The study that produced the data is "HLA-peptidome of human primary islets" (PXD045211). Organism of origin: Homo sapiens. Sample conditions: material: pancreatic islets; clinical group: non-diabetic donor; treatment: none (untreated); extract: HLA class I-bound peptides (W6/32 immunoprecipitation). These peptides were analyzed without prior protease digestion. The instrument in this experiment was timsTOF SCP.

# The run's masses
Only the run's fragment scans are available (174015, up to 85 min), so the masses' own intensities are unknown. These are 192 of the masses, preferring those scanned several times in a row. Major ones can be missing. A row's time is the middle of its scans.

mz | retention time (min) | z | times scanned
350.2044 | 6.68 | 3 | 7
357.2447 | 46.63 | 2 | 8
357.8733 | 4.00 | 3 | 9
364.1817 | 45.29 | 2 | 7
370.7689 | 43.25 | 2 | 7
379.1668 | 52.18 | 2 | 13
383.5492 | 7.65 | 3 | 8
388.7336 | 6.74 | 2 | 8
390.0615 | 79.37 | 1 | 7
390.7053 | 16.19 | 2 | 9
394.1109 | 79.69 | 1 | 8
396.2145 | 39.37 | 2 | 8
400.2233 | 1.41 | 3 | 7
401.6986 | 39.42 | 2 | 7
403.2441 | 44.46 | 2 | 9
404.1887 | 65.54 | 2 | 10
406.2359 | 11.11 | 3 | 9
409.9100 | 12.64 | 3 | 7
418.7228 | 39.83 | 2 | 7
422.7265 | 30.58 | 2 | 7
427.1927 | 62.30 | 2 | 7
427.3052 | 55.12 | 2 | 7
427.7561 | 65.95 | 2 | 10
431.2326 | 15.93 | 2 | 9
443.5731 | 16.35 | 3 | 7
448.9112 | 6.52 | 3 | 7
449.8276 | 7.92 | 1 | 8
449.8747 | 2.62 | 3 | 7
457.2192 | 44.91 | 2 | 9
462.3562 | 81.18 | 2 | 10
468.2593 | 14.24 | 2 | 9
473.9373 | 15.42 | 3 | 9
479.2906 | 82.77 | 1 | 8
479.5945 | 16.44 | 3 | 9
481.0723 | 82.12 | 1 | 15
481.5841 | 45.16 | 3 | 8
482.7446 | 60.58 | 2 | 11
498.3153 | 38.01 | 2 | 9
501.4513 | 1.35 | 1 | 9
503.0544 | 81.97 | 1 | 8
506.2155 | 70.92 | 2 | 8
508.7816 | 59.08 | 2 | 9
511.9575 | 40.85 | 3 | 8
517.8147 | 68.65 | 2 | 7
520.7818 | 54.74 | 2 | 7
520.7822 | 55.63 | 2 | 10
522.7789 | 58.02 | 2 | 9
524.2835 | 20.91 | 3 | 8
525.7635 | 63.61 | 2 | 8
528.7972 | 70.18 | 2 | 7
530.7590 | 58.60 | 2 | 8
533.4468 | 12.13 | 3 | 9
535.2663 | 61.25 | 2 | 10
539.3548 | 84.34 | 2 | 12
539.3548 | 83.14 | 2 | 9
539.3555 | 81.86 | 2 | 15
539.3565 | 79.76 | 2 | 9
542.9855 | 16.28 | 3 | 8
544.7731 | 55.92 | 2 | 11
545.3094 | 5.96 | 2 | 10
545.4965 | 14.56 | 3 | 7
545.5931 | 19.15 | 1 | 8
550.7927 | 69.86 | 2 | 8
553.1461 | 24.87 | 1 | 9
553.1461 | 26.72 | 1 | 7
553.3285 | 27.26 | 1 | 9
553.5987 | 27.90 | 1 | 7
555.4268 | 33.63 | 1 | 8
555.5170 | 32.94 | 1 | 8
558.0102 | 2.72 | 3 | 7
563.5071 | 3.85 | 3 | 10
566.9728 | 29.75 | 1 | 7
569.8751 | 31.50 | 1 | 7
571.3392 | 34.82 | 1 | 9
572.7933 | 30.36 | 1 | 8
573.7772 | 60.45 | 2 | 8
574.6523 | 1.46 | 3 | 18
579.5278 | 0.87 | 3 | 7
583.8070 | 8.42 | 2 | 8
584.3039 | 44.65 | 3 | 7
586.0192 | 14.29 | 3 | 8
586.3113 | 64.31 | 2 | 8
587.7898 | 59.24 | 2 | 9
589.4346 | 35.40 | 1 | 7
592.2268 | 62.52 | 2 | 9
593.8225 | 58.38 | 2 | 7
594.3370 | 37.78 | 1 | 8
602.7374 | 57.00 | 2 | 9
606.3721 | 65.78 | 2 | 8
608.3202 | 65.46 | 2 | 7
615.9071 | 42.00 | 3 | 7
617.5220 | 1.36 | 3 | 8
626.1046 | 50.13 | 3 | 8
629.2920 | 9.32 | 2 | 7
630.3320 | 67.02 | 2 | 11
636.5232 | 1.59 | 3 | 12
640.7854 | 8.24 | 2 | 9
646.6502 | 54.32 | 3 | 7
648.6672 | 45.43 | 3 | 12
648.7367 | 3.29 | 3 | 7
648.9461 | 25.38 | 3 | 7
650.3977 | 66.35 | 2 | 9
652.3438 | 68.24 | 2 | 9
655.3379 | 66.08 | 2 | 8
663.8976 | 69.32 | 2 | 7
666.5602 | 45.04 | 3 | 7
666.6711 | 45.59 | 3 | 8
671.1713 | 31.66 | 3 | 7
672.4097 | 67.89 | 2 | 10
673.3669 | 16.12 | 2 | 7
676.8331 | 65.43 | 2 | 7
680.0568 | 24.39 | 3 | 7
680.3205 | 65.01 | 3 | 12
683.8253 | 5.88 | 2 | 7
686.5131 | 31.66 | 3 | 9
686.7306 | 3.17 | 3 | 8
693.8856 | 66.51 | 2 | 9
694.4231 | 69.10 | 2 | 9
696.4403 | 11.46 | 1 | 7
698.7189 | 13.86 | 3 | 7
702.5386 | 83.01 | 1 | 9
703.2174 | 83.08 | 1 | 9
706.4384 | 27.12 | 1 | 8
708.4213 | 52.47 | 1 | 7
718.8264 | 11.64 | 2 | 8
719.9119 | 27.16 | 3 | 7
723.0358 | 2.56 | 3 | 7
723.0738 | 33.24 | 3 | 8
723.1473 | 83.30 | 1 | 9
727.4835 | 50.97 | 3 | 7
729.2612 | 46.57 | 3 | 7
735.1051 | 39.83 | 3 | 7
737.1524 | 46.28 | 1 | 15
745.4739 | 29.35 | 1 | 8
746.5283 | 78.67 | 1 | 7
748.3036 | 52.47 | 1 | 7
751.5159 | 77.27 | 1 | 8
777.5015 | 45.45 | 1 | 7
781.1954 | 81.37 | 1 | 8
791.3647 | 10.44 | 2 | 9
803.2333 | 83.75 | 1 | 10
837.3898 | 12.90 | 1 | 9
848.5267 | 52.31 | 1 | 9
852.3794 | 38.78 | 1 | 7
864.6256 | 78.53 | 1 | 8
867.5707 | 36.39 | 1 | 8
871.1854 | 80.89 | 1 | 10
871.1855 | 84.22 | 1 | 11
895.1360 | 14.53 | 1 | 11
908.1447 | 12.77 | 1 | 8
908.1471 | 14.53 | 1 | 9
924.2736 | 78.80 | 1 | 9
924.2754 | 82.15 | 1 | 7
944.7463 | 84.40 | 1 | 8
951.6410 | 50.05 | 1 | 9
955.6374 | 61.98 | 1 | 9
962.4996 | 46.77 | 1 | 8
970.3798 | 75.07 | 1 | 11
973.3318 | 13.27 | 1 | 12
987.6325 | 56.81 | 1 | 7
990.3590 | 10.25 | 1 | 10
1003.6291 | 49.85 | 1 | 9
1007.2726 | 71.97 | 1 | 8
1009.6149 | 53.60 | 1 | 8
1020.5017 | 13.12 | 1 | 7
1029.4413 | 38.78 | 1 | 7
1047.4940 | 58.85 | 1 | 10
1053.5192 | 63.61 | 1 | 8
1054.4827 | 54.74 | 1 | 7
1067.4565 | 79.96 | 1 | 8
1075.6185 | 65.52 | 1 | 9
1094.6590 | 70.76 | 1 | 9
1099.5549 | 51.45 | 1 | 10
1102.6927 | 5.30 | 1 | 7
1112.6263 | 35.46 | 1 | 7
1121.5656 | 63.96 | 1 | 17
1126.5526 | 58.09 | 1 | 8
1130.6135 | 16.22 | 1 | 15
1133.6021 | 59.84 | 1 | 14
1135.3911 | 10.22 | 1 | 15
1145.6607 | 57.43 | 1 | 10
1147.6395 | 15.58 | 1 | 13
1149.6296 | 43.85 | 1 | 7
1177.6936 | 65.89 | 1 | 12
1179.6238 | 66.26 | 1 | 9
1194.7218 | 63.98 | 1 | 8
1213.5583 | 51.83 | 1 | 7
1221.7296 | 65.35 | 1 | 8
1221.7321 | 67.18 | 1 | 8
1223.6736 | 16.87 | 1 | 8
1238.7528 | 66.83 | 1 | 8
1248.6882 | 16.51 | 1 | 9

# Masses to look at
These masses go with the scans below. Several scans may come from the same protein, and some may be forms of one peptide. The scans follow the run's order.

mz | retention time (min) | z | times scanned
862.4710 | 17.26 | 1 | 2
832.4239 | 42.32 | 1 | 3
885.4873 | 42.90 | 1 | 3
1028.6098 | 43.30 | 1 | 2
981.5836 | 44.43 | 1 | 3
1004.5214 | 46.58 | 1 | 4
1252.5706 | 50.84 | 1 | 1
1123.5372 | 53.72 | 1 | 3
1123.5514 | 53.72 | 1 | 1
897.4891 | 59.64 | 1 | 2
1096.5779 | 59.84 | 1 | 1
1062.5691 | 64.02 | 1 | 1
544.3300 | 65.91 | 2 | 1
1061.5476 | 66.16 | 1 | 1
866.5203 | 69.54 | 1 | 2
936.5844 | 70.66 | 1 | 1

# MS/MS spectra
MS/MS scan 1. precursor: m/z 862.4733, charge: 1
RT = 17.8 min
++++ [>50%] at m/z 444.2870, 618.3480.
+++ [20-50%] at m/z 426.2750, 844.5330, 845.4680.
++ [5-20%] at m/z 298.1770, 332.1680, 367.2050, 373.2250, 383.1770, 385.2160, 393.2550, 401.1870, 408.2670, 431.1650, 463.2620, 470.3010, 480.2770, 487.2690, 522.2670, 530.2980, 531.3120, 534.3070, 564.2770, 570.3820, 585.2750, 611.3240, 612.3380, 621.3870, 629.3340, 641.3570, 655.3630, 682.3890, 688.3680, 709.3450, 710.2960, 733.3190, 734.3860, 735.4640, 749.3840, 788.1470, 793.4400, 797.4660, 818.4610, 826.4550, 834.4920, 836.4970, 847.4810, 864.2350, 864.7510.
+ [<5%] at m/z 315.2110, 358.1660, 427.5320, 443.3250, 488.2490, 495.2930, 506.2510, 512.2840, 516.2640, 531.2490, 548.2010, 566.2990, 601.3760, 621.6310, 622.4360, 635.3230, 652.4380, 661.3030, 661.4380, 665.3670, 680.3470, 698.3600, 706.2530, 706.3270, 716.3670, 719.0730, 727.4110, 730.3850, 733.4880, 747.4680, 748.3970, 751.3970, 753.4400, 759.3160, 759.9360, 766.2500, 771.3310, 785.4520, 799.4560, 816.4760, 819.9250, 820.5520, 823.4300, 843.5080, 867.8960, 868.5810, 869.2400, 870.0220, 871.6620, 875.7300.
Identified fragments: SPL internal = 298.18 | b3 = 332.17 | SSPL internal = 385.22 | b4-H2O = 401.19 | y4-H2O = 426.28 | y4 = 444.29 | a5 = 488.25 | b5 = 516.26 | y5 = 531.31 | b6-H2O = 611.32 | b6-H2O M+1 = 612.34 | y6 = 618.35 | b6 = 629.33 | a7 = 688.37 | b7-H2O = 698.36 | b7 = 716.37 | y7 = 749.38 | precursor-NH3 = 845.47
Matches:
* IMSSPLSK, near certain, 99%
Protein: Ribosomal protein uL24-like (RPL26L1, Q9UNX3) (or a close relative)

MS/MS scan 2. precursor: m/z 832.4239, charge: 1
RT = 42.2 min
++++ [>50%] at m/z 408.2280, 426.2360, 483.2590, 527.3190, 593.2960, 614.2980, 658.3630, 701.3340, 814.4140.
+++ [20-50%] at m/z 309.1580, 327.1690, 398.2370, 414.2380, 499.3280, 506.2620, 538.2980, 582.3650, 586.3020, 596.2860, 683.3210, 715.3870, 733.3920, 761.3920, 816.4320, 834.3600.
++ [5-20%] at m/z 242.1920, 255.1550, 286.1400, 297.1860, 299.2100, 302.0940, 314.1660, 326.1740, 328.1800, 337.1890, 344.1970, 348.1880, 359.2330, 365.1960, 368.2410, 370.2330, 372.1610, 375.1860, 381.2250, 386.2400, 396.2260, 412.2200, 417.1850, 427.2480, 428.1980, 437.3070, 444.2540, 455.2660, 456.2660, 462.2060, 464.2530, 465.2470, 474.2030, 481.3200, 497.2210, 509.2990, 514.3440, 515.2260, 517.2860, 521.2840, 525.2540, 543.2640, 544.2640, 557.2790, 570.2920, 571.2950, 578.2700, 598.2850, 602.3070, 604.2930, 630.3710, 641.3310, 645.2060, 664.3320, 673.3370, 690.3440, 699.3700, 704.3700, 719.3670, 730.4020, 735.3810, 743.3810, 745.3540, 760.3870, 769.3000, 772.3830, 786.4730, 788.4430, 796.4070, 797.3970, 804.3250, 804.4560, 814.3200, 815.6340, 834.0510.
Identified fragments: b4-H2O = 309.16 | b4 = 327.17 | a5 = 398.24 | b5-H2O = 408.23 | PASVG internal = 412.22 | b5 = 426.24 | a6 = 455.27 | b6-H2O = 465.25 | b6 = 483.26 | y5 = 506.26 | PASVGM internal = 543.26 | a7 = 586.30 | y6 = 593.30 | b7-H2O = 596.29 | b7 = 614.30 | y7 = 664.33 | a8 = 673.34 | b8-H2O = 683.32 | b8 = 701.33 | y8-H2O = 743.38 | y8 = 761.39 | precursor-H2O = 814.41
Matches:
* APASVGMSL, near certain, 99%
Protein: Putative homeobox protein Meis3-like 1 (MEIS3P1, A6NDR6)

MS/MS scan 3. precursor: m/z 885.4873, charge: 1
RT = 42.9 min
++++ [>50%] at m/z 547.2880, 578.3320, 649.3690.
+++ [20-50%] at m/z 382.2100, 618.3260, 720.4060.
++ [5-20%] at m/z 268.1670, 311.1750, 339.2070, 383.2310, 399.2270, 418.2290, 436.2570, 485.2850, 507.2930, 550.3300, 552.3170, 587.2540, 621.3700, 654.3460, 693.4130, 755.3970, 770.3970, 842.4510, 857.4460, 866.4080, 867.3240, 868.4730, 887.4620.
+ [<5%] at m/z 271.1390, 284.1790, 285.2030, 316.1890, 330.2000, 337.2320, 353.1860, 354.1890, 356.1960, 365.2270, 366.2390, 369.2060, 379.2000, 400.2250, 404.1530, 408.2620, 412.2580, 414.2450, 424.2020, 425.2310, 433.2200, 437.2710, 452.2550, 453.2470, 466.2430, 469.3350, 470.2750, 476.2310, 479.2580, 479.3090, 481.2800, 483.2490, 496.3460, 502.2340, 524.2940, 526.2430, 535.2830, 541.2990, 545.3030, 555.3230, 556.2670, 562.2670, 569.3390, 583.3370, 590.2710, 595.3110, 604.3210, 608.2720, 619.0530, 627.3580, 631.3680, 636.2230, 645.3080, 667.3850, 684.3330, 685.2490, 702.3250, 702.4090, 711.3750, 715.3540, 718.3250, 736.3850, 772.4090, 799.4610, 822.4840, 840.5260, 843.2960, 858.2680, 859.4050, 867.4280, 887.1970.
Identified fragments: LGP internal = 268.17 | PAAA internal = 311.18 | b4 = 339.21 | y4 = 379.20 | PAAAA internal = 382.21 | a5 = 408.26 | b5 = 436.26 | b6 = 507.29 | y6 = 547.29 | a7 = 550.33 | b7 = 578.33 | y7 = 604.32 | a8 = 621.37 | b8-H2O = 631.37 | b8 = 649.37 | b9 = 720.41 | precursor-NH3 = 868.47
Matches:
* PALGPAAAAF, near certain, 99%
Protein: Beta-2-syntrophin (SNTB2, Q13425)

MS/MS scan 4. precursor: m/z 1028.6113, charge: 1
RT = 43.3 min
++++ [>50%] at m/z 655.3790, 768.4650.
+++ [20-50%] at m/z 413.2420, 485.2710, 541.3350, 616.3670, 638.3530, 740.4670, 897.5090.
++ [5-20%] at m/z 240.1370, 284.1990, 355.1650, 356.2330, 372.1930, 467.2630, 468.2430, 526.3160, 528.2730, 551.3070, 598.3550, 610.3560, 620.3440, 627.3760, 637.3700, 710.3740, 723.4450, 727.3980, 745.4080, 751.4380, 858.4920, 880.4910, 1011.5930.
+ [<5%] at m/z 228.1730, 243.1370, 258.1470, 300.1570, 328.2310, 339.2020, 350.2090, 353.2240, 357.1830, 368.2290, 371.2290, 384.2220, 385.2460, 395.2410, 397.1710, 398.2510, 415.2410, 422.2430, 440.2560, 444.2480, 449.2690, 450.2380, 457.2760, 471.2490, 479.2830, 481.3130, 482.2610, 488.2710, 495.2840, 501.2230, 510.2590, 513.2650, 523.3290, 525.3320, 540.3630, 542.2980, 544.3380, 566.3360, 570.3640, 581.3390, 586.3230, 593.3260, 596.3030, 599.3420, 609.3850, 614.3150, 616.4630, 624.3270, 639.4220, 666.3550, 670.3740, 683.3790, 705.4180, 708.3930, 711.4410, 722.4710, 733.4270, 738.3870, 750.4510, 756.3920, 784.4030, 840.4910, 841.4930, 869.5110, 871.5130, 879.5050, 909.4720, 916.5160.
Identified fragments: EK-H2O internal = 240.14 | y2-H2O = 243.14 | EK internal = 258.15 | b3 = 284.20 | IEK-H2O internal = 353.22 | KNI internal = 356.23 | NIE internal = 357.18 | IEK internal = 371.23 | EKN internal = 372.19 | a4 = 385.25 | b4 = 413.24 | y4-NH3 = 471.25 | IEKN internal = 485.27 | y4 = 488.27 | b5-H2O = 523.33 | b5 = 541.34 | y5-H2O = 598.36 | y5-NH3 = 599.34 | y5 = 616.37 | a6 = 627.38 | b6-H2O = 637.37 | b6-NH3 = 638.35 | b6 = 655.38 | y6-H2O = 727.40 | a7 = 740.47 | y6 = 745.41 | b7-H2O = 750.45 | b7-NH3 = 751.44 | b7 = 768.47 | y7-H2O = 840.49 | y7 = 858.49 | a8 = 869.51 | b8-H2O = 879.51 | b8-NH3 = 880.49 | b8 = 897.51 | precursor-NH3 = 1011.59
Matches:
* GLIEKNIEL, near certain, 99%
Protein: DNA (cytosine-5)-methyltransferase 1 (DNMT1, P26358)

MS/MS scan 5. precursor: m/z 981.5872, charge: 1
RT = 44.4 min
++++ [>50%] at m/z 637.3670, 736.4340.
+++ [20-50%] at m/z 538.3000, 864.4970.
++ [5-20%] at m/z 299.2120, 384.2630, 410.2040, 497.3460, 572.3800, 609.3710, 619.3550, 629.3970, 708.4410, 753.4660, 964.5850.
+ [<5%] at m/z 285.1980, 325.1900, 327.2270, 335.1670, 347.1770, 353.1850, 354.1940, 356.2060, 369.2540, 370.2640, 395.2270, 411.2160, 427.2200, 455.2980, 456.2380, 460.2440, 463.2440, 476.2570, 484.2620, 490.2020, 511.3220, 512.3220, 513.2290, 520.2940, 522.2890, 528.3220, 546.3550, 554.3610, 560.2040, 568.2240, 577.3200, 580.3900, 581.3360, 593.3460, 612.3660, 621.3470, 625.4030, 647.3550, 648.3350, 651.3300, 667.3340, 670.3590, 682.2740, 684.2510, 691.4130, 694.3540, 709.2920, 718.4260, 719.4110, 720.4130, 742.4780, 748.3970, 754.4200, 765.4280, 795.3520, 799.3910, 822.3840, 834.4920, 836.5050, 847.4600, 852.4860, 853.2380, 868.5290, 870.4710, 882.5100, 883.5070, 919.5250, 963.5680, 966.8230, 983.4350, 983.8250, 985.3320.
Identified fragments: IGK internal = 299.21 | a3 = 325.19 | b3 = 353.19 | b3 M+1 = 354.19 | GKVV internal = 384.26 | b4 = 410.20 | KVVQ internal = 455.30 | b5-H2O = 520.29 | b5 = 538.30 | y5 = 572.38 | a6 = 609.37 | y6-NH3 = 612.37 | b6-H2O = 619.36 | y6 = 629.40 | b6 = 637.37 | a7 = 708.44 | b7-H2O = 718.43 | b7-NH3 = 719.41 | b7 = 736.43 | y7 = 742.48 | a8 = 836.51 | b8-NH3 = 847.46 | b8 = 864.50 | precursor-H2O = 963.57
Matches:
* (-17.03)-QQIGKVVQV, near certain, 99%
Protein: Ribosomal protein uL24-like (RPL26L1, Q9UNX3) (or a close relative)

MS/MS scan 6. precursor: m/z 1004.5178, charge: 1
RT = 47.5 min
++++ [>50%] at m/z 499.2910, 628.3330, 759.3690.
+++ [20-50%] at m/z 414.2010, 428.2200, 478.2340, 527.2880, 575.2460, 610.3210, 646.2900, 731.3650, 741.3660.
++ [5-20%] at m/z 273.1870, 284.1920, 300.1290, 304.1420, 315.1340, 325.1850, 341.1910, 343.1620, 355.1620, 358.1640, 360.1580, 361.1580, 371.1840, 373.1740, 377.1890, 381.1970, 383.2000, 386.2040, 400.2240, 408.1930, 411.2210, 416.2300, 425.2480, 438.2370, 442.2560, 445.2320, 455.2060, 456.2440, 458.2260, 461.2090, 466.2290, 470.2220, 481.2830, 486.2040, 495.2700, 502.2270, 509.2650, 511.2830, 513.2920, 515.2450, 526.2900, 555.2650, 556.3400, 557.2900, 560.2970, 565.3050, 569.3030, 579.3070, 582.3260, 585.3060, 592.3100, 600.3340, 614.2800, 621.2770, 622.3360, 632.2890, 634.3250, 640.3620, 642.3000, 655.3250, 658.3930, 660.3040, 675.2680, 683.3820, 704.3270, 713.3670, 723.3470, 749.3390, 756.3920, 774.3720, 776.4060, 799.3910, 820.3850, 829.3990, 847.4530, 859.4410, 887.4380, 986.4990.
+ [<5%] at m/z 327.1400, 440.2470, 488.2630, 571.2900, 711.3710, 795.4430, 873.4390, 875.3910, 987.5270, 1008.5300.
Identified fragments: ADGV internal = 343.16 | TMQ internal = 361.16 | b4 = 371.18 | DGVT internal = 373.17 | y3 = 377.19 | a5 = 400.22 | b5 = 428.22 | y4 = 478.23 | a6 = 499.29 | b6-H2O = 509.27 | b6 = 527.29 | y5-NH3 = 560.30 | a7 = 600.33 | b7-H2O = 610.32 | b7 = 628.33 | y6 = 634.33 | y7-H2O = 731.37 | b8-H2O = 741.37 | y7 = 749.34 | b8 = 759.37 | y8 = 820.39 | a9 = 859.44 | b9 = 887.44 | precursor-H2O = 986.50
Matches:
* ALADGVTMQV, very likely, 95%
Protein: Coatomer subunit gamma-2 (COPG2, Q9UBF2)

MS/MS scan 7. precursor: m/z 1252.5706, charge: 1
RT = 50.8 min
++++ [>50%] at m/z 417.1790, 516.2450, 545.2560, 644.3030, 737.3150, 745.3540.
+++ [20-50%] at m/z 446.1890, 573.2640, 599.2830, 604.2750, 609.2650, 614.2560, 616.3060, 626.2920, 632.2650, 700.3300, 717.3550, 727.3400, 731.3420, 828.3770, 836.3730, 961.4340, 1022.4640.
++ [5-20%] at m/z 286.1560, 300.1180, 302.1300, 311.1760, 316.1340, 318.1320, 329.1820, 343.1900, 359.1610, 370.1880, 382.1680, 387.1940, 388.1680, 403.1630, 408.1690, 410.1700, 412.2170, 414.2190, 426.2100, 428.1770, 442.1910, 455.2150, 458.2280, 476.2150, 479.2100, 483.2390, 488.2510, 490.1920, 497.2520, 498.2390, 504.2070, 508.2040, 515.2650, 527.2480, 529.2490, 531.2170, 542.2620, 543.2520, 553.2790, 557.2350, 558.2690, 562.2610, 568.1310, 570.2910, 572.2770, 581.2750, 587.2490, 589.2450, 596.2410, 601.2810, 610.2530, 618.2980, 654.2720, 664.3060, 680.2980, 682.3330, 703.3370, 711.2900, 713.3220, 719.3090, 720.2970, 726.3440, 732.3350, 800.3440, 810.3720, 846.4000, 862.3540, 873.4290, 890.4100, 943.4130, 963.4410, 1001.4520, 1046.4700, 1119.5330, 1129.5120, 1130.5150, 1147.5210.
Identified fragments: WV internal = 286.16 | TTD-H2O internal = 300.12 | EW internal = 316.13 | TTD internal = 318.13 | VGAT internal = 329.18 | TDW internal = 403.16 | WVGA internal = 414.22 | b3 = 417.18 | a4 = 488.25 | y4-H2O = 490.19 | TTDW internal = 504.21 | y4 = 508.20 | b4 = 516.25 | b5 = 573.26 | y5 = 609.27 | a6 = 616.31 | b6-H2O = 626.29 | b6 = 644.30 | y6 = 680.30 | a7 = 717.36 | y7-H2O = 719.31 | b7-H2O = 727.34 | y7 = 737.32 | b7 = 745.35 | b8-H2O = 828.38 | y8 = 836.37 | b8 = 846.40 | b9-H2O = 943.41 | b9 = 961.43 | y9 = 1022.46 | b10-H2O = 1129.51 | b10-H2O M+1 = 1130.52 | b10 = 1147.52
Matches:
* TEWVGATTDWS, near certain, 99%
Protein: Small ribosomal subunit protein uS2B (RPSA2, A0A8I5KQE6) (or a close relative)

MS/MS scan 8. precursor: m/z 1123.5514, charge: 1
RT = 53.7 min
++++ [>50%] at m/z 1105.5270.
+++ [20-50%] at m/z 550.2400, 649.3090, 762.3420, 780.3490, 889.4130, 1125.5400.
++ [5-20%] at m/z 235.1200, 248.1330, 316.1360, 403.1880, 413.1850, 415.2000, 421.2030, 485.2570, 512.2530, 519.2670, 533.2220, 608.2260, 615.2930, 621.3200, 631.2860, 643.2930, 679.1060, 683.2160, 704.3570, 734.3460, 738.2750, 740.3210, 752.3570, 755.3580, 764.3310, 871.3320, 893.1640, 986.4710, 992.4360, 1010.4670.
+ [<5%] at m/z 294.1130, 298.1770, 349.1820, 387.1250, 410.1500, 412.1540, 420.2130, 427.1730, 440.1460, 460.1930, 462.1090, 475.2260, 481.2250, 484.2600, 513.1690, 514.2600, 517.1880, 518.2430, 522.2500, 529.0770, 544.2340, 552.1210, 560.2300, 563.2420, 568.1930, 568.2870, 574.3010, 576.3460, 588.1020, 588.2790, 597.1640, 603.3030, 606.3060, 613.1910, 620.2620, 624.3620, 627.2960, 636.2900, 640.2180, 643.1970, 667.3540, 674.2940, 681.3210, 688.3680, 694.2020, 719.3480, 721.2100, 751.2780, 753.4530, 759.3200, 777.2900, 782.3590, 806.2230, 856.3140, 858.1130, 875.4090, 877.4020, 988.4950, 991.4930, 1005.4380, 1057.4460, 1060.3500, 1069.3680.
Identified fragments: b2 = 235.12 | WE internal = 316.14 | PWE internal = 413.19 | WEV internal = 415.20 | b3 = 421.20 | y4 = 475.23 | PWEV internal = 512.25 | a4 = 522.25 | b4 = 550.24 | y5 = 574.30 | a5 = 621.32 | b5-H2O = 631.29 | PWEVM internal = 643.29 | b5 = 649.31 | a6 = 752.36 | b6-H2O = 762.34 | b6 = 780.35 | b7 = 877.40 | y7 = 889.41 | y8 = 986.47 | b8 = 992.44 | precursor-H2O = 1105.53
Matches:
* HPWEVMPDL, very likely, 90%
Protein: Small ribosomal subunit protein uS2B (RPSA2, A0A8I5KQE6) (or a close relative)

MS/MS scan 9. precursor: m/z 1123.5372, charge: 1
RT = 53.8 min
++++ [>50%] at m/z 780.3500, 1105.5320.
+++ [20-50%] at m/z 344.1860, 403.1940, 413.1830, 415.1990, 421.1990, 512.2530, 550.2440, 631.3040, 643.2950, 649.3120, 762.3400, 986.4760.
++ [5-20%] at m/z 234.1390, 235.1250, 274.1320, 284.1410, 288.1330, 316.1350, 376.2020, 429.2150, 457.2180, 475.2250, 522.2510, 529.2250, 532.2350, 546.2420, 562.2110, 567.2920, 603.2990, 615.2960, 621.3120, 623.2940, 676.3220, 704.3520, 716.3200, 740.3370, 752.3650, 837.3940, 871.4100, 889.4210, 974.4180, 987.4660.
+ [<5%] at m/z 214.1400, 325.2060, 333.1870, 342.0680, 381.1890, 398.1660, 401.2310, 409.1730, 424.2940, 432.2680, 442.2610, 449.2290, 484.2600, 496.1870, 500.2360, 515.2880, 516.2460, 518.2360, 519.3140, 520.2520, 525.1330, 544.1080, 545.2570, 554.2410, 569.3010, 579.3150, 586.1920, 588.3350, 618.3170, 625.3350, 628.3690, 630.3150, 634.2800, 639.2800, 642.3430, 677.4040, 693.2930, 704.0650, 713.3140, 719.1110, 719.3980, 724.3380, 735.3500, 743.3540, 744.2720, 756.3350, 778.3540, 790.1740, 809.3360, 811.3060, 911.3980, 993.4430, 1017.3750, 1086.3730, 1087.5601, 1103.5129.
Same precursor as scan 8 and at about the same time. Recurring here: scan 8's b2, b3, b4, b5, b6, y4, y7 and y8.
Identified fragments: b2 = 235.13 | PW internal = 284.14 | WE-CO internal = 288.13 | WE internal = 316.14 | y3 = 344.19 | PWE internal = 413.18 | WEV internal = 415.20 | b3 = 421.20 | y4-H2O = 457.22 | y4 = 475.23 | PWEV internal = 512.25 | a4 = 522.25 | b4-H2O = 532.24 | WEVM internal = 546.24 | b4 = 550.24 | a5 = 621.31 | b5-H2O = 631.30 | PWEVM internal = 643.30 | b5 = 649.31 | a6 = 752.37 | b6-H2O = 762.34 | b6 = 780.35 | y7-H2O = 871.41 | y7 = 889.42 | b8-H2O = 974.42 | y8 = 986.48 | y8 M+1 = 987.47 | precursor-H2O = 1105.53
Matches:
* HPWEVMPDL, near certain, 99%
Protein: Small ribosomal subunit protein uS2B (RPSA2, A0A8I5KQE6) (or a close relative)

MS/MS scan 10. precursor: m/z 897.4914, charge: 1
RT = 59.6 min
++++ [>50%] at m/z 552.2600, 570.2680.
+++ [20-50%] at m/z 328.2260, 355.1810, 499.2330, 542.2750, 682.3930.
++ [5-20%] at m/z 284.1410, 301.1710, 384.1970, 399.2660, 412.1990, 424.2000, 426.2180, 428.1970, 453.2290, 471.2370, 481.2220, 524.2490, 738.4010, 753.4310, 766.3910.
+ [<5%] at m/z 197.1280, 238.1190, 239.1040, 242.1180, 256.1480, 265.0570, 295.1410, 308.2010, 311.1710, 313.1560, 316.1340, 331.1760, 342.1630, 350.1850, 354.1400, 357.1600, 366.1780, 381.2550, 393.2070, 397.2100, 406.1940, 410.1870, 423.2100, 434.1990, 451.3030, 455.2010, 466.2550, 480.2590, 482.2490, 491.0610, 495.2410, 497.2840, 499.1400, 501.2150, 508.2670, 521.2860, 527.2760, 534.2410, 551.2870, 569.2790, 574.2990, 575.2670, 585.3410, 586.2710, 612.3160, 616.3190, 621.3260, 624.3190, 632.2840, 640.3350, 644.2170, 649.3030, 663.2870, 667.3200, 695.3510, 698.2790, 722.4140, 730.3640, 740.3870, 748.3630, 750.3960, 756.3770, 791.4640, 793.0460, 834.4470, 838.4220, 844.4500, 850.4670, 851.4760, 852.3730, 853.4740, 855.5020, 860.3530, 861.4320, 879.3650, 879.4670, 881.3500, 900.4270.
Identified fragments: PV internal = 197.13 | PW-CO internal = 256.15 | PW internal = 284.14 | b4-H2O = 295.14 | b4 = 313.16 | y3 = 328.23 | APW internal = 355.18 | y4-H2O = 381.26 | y4 = 399.27 | APWA internal = 426.22 | a5 = 471.24 | b5-H2O = 481.22 | b5 = 499.23 | a6 = 542.28 | b6-H2O = 552.26 | b6 = 570.27 | y5 = 585.34 | b7-H2O = 649.30 | b7 = 667.32 | y6 = 682.39 | a8 = 738.40 | y7 = 753.43 | b8 = 766.39 | precursor-H2O = 879.47
Matches:
* GSAPWAPVL, near certain, 99%
Protein: Dipeptidyl peptidase 2 (DPP7, Q9UHL4)

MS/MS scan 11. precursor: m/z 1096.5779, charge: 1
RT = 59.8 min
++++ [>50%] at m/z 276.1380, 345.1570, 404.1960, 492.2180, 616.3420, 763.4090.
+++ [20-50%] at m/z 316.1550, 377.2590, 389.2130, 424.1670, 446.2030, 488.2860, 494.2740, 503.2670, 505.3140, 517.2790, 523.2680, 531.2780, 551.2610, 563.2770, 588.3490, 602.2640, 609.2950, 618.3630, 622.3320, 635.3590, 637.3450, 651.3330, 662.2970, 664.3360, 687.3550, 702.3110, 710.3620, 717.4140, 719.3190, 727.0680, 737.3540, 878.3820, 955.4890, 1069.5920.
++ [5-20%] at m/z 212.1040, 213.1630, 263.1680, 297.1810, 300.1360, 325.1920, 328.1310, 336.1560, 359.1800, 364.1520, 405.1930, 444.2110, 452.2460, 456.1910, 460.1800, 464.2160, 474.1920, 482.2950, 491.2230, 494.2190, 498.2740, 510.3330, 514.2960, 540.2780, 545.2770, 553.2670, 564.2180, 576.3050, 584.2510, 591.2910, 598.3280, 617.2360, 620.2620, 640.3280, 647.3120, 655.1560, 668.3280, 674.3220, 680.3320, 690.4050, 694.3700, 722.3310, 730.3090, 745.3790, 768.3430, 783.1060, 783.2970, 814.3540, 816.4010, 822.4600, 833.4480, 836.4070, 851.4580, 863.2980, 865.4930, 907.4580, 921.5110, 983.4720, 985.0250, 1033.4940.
Identified fragments: b2 = 213.16 | y3-H2O = 316.16 | b4 = 488.29 | a5 = 588.35 | y5-H2O = 591.29 | b5-H2O = 598.33 | y5 = 609.30 | b5 = 616.34 | y6-H2O = 719.32 | y6 = 737.35 | b6-H2O = 745.38 | b6 = 763.41 | b7-NH3 = 833.45
Matches:
* VLFQQFSEV, near certain, 99%
Protein: Tetratricopeptide repeat protein 27 (TTC27, Q6P3X3)

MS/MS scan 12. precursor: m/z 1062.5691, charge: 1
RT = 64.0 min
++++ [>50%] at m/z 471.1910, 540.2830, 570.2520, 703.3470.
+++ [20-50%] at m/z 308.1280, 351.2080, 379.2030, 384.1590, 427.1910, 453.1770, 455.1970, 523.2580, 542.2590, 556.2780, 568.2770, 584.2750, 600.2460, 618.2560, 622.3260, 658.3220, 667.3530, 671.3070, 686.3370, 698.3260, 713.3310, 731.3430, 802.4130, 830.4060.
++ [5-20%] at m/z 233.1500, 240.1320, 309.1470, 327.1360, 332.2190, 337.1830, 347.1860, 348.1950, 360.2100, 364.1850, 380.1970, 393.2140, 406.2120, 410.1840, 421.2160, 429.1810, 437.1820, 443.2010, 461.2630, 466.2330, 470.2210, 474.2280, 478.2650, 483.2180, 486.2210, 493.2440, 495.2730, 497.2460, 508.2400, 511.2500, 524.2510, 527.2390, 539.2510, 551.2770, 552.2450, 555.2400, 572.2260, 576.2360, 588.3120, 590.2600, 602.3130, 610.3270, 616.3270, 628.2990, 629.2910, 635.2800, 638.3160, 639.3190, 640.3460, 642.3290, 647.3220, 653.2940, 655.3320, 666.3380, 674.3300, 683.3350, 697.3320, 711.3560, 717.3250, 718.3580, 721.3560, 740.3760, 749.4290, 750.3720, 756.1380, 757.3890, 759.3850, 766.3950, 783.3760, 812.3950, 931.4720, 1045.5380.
Identified fragments: y2 = 233.15 | y3 = 332.22 | b3 = 348.20 | y4 = 495.27 | a5 = 540.28 | b5 = 568.28 | y5-H2O = 640.35 | y5 = 658.32 | y6-H2O = 697.33 | a6 = 703.35 | b6-H2O = 713.33 | b6 = 731.34 | y7 = 802.41 | b7-H2O = 812.40 | b7 = 830.41 | b8 = 931.47 | precursor-NH3 = 1045.54
Matches:
* FLSGYYVTL, near certain, 99%
Protein: Transmembrane protein 101 (TMEM101, Q96IK0)

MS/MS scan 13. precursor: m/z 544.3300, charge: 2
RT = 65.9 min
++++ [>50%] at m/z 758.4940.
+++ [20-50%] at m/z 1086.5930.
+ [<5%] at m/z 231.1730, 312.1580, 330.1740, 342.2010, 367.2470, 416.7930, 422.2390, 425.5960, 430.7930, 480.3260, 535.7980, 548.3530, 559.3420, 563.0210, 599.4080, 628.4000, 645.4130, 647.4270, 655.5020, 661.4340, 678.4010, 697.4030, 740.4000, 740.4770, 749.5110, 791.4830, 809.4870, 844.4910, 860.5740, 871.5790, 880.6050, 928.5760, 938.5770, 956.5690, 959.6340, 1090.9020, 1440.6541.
Identified fragments: b3-H2O = 312.16 | b3 = 330.17 | PIR internal = 367.25 | IPIR internal = 480.33 | precursor-NH3 2+ = 535.80 | y4 = 548.35 | y5 = 661.43 | b6-H2O = 678.40 | y6 = 758.49 | b7-H2O = 791.48 | b7 = 809.49 | y7 = 871.58 | a8 = 928.58 | b8-H2O = 938.58 | b8 = 956.57
Matches:
* ESIPIRLFL, near certain, 99%
Protein: Vacuolar protein sorting-associated protein 26A (VPS26A, O75436) (or a close relative)

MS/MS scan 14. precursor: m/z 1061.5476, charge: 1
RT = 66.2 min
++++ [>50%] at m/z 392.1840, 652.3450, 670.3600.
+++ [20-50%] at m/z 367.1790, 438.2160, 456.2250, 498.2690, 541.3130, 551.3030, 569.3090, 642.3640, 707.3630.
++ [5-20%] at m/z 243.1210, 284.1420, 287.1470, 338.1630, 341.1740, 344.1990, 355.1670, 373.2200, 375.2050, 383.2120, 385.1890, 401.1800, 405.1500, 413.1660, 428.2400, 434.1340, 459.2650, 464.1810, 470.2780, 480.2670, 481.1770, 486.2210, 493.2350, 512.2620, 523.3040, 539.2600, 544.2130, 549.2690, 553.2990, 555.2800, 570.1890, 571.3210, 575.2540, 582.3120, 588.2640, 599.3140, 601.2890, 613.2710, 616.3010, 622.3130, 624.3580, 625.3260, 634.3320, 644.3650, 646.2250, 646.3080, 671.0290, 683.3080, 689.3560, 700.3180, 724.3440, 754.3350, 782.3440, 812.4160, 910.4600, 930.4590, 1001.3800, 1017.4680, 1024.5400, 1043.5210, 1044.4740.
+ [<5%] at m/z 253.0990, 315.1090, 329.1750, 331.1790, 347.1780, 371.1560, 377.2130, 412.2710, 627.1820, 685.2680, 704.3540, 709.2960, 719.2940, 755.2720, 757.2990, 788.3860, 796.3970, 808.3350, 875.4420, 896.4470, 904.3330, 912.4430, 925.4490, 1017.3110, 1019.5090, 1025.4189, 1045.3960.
Identified fragments: PW internal = 284.14 | PWT-H2O internal = 367.18 | PWT internal = 385.19 | y3 = 392.18 | b4-H2O = 438.22 | b4 = 456.23 | y4 = 493.24 | PWTL internal = 498.27 | a5 = 541.31 | b5-H2O = 551.30 | b5 = 569.31 | PWTLT internal = 599.31 | a6 = 642.36 | b6-H2O = 652.35 | b6 = 670.36 | y6-H2O = 689.36 | y6 = 707.36 | y7-H2O = 875.44 | b8 = 896.45 | precursor-H2O = 1043.52
Matches:
* APWTLTPEF, near certain, 99%
Protein: Choline-phosphate cytidylyltransferase A (PCYT1A, P49585) (or a close relative)

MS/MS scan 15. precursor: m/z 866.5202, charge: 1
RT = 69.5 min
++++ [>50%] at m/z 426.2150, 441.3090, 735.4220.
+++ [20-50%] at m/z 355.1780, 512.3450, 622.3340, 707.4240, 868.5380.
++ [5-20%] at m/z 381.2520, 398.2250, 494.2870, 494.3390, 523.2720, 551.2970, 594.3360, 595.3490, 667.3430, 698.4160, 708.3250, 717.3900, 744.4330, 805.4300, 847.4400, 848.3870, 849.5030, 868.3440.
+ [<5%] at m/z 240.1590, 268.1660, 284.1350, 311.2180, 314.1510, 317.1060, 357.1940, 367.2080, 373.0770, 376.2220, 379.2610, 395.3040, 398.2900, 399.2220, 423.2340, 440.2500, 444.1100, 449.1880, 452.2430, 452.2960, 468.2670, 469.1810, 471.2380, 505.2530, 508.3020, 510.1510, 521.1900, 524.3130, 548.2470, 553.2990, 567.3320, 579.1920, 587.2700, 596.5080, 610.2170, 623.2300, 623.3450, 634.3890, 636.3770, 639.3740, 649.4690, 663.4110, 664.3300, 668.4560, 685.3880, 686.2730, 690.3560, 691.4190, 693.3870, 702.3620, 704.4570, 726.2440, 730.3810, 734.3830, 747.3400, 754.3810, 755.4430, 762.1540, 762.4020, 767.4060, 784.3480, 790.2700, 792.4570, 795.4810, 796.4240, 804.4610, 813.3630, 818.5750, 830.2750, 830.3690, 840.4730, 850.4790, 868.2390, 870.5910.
Identified fragments: APV internal = 268.17 | b3 = 355.18 | APVL internal = 381.25 | a4 = 398.23 | a4 M+1 = 399.22 | b4 = 426.22 | y4 = 441.31 | b5-H2O = 505.25 | y5 = 512.35 | b5 = 523.27 | PWAPV internal = 551.30 | a6 = 594.34 | a6 M+1 = 595.35 | b6 = 622.33 | b6 M+1 = 623.35 | a7 = 707.42 | b7 = 735.42 | y7 = 795.48
Matches:
* APWAPVLL, near certain, 99%
Protein: Dipeptidyl peptidase 2 (DPP7, Q9UHL4)

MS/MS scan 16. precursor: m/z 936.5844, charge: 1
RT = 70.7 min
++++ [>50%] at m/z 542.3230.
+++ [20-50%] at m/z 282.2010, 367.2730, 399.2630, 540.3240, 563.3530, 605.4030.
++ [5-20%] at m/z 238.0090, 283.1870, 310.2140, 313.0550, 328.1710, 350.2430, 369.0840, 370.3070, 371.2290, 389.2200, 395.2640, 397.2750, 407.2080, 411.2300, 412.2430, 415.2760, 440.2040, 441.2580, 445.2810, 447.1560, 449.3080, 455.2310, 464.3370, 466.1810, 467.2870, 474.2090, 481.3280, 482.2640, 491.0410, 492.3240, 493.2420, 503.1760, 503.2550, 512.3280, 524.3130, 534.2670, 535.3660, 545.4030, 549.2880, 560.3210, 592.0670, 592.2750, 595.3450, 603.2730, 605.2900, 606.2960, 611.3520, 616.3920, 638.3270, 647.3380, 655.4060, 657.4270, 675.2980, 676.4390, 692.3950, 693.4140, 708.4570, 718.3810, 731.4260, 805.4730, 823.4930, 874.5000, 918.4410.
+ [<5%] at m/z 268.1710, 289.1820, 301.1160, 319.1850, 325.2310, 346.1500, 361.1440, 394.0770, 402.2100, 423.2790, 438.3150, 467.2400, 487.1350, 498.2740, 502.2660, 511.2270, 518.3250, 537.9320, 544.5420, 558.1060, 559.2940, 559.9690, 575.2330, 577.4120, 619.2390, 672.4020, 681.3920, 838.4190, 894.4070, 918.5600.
Identified fragments: a4 = 367.27 | b4 = 395.26 | PLAE internal = 411.23 | b5 = 492.32 | y5-H2O = 524.31 | y5 = 542.32 | PALPLA internal = 563.35 | a6 = 577.41 | b6 = 605.40 | y6 = 655.41 | b7 = 676.44 | b8 = 805.47 | y8 = 823.49 | precursor-H2O = 918.56
Matches:
* LPALPLAEL, near certain, 99%
Protein: Cell division cycle protein 23 homolog (CDC23, Q9UJX2)

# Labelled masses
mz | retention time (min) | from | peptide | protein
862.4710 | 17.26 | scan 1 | IMSSPLSK | RPL26L1 (or a close relative)
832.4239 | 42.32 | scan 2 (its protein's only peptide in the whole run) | APASVGMSL | MEIS3P1 (rests on one peptide)
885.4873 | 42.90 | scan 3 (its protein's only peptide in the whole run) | PALGPAAAAF | SNTB2 (rests on one peptide)
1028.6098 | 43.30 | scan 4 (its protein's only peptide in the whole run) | GLIEKNIEL | DNMT1 (rests on one peptide)
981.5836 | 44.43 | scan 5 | (-17.03)-QQIGKVVQV | RPL26L1 (or a close relative)
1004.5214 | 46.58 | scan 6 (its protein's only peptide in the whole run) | ALADGVTMQV | COPG2 (rests on one peptide)
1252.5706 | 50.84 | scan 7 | TEWVGATTDWS | RPSA2 (or a close relative)
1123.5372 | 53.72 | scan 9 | HPWEVMPDL | RPSA2 (or a close relative)
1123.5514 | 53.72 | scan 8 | HPWEVMPDL | RPSA2 (or a close relative)
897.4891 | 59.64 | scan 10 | GSAPWAPVL | DPP7
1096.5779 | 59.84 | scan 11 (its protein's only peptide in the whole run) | VLFQQFSEV | TTC27 (rests on one peptide)
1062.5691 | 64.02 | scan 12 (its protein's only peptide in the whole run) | FLSGYYVTL | TMEM101 (rests on one peptide)
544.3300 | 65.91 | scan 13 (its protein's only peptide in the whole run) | ESIPIRLFL | VPS26A (or a close relative) (rests on one peptide)
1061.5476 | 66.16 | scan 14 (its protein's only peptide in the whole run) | APWTLTPEF | PCYT1A (or a close relative) (rests on one peptide)
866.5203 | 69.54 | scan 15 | APWAPVLL | DPP7
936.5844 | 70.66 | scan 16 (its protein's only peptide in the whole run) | LPALPLAEL | CDC23 (rests on one peptide)

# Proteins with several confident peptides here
- Scans 1 and 5: 2 peptides of Ribosomal protein uL24-like (RPL26L1, Q9UNX3). These scans cover residues 29-36 and 65-73 of its 145 residues. Each could also come from a close relative.
- Scans 7, 8 and 9: 2 peptides of Small ribosomal subunit protein uS2B (RPSA2, A0A8I5KQE6). These scans cover residues 193-201 and 285-295 of its 295 residues. Each could also come from a close relative.
- Scans 10 and 15: 2 peptides of Dipeptidyl peptidase 2 (DPP7, Q9UHL4). These scans cover residues 2-11 of its 492 residues.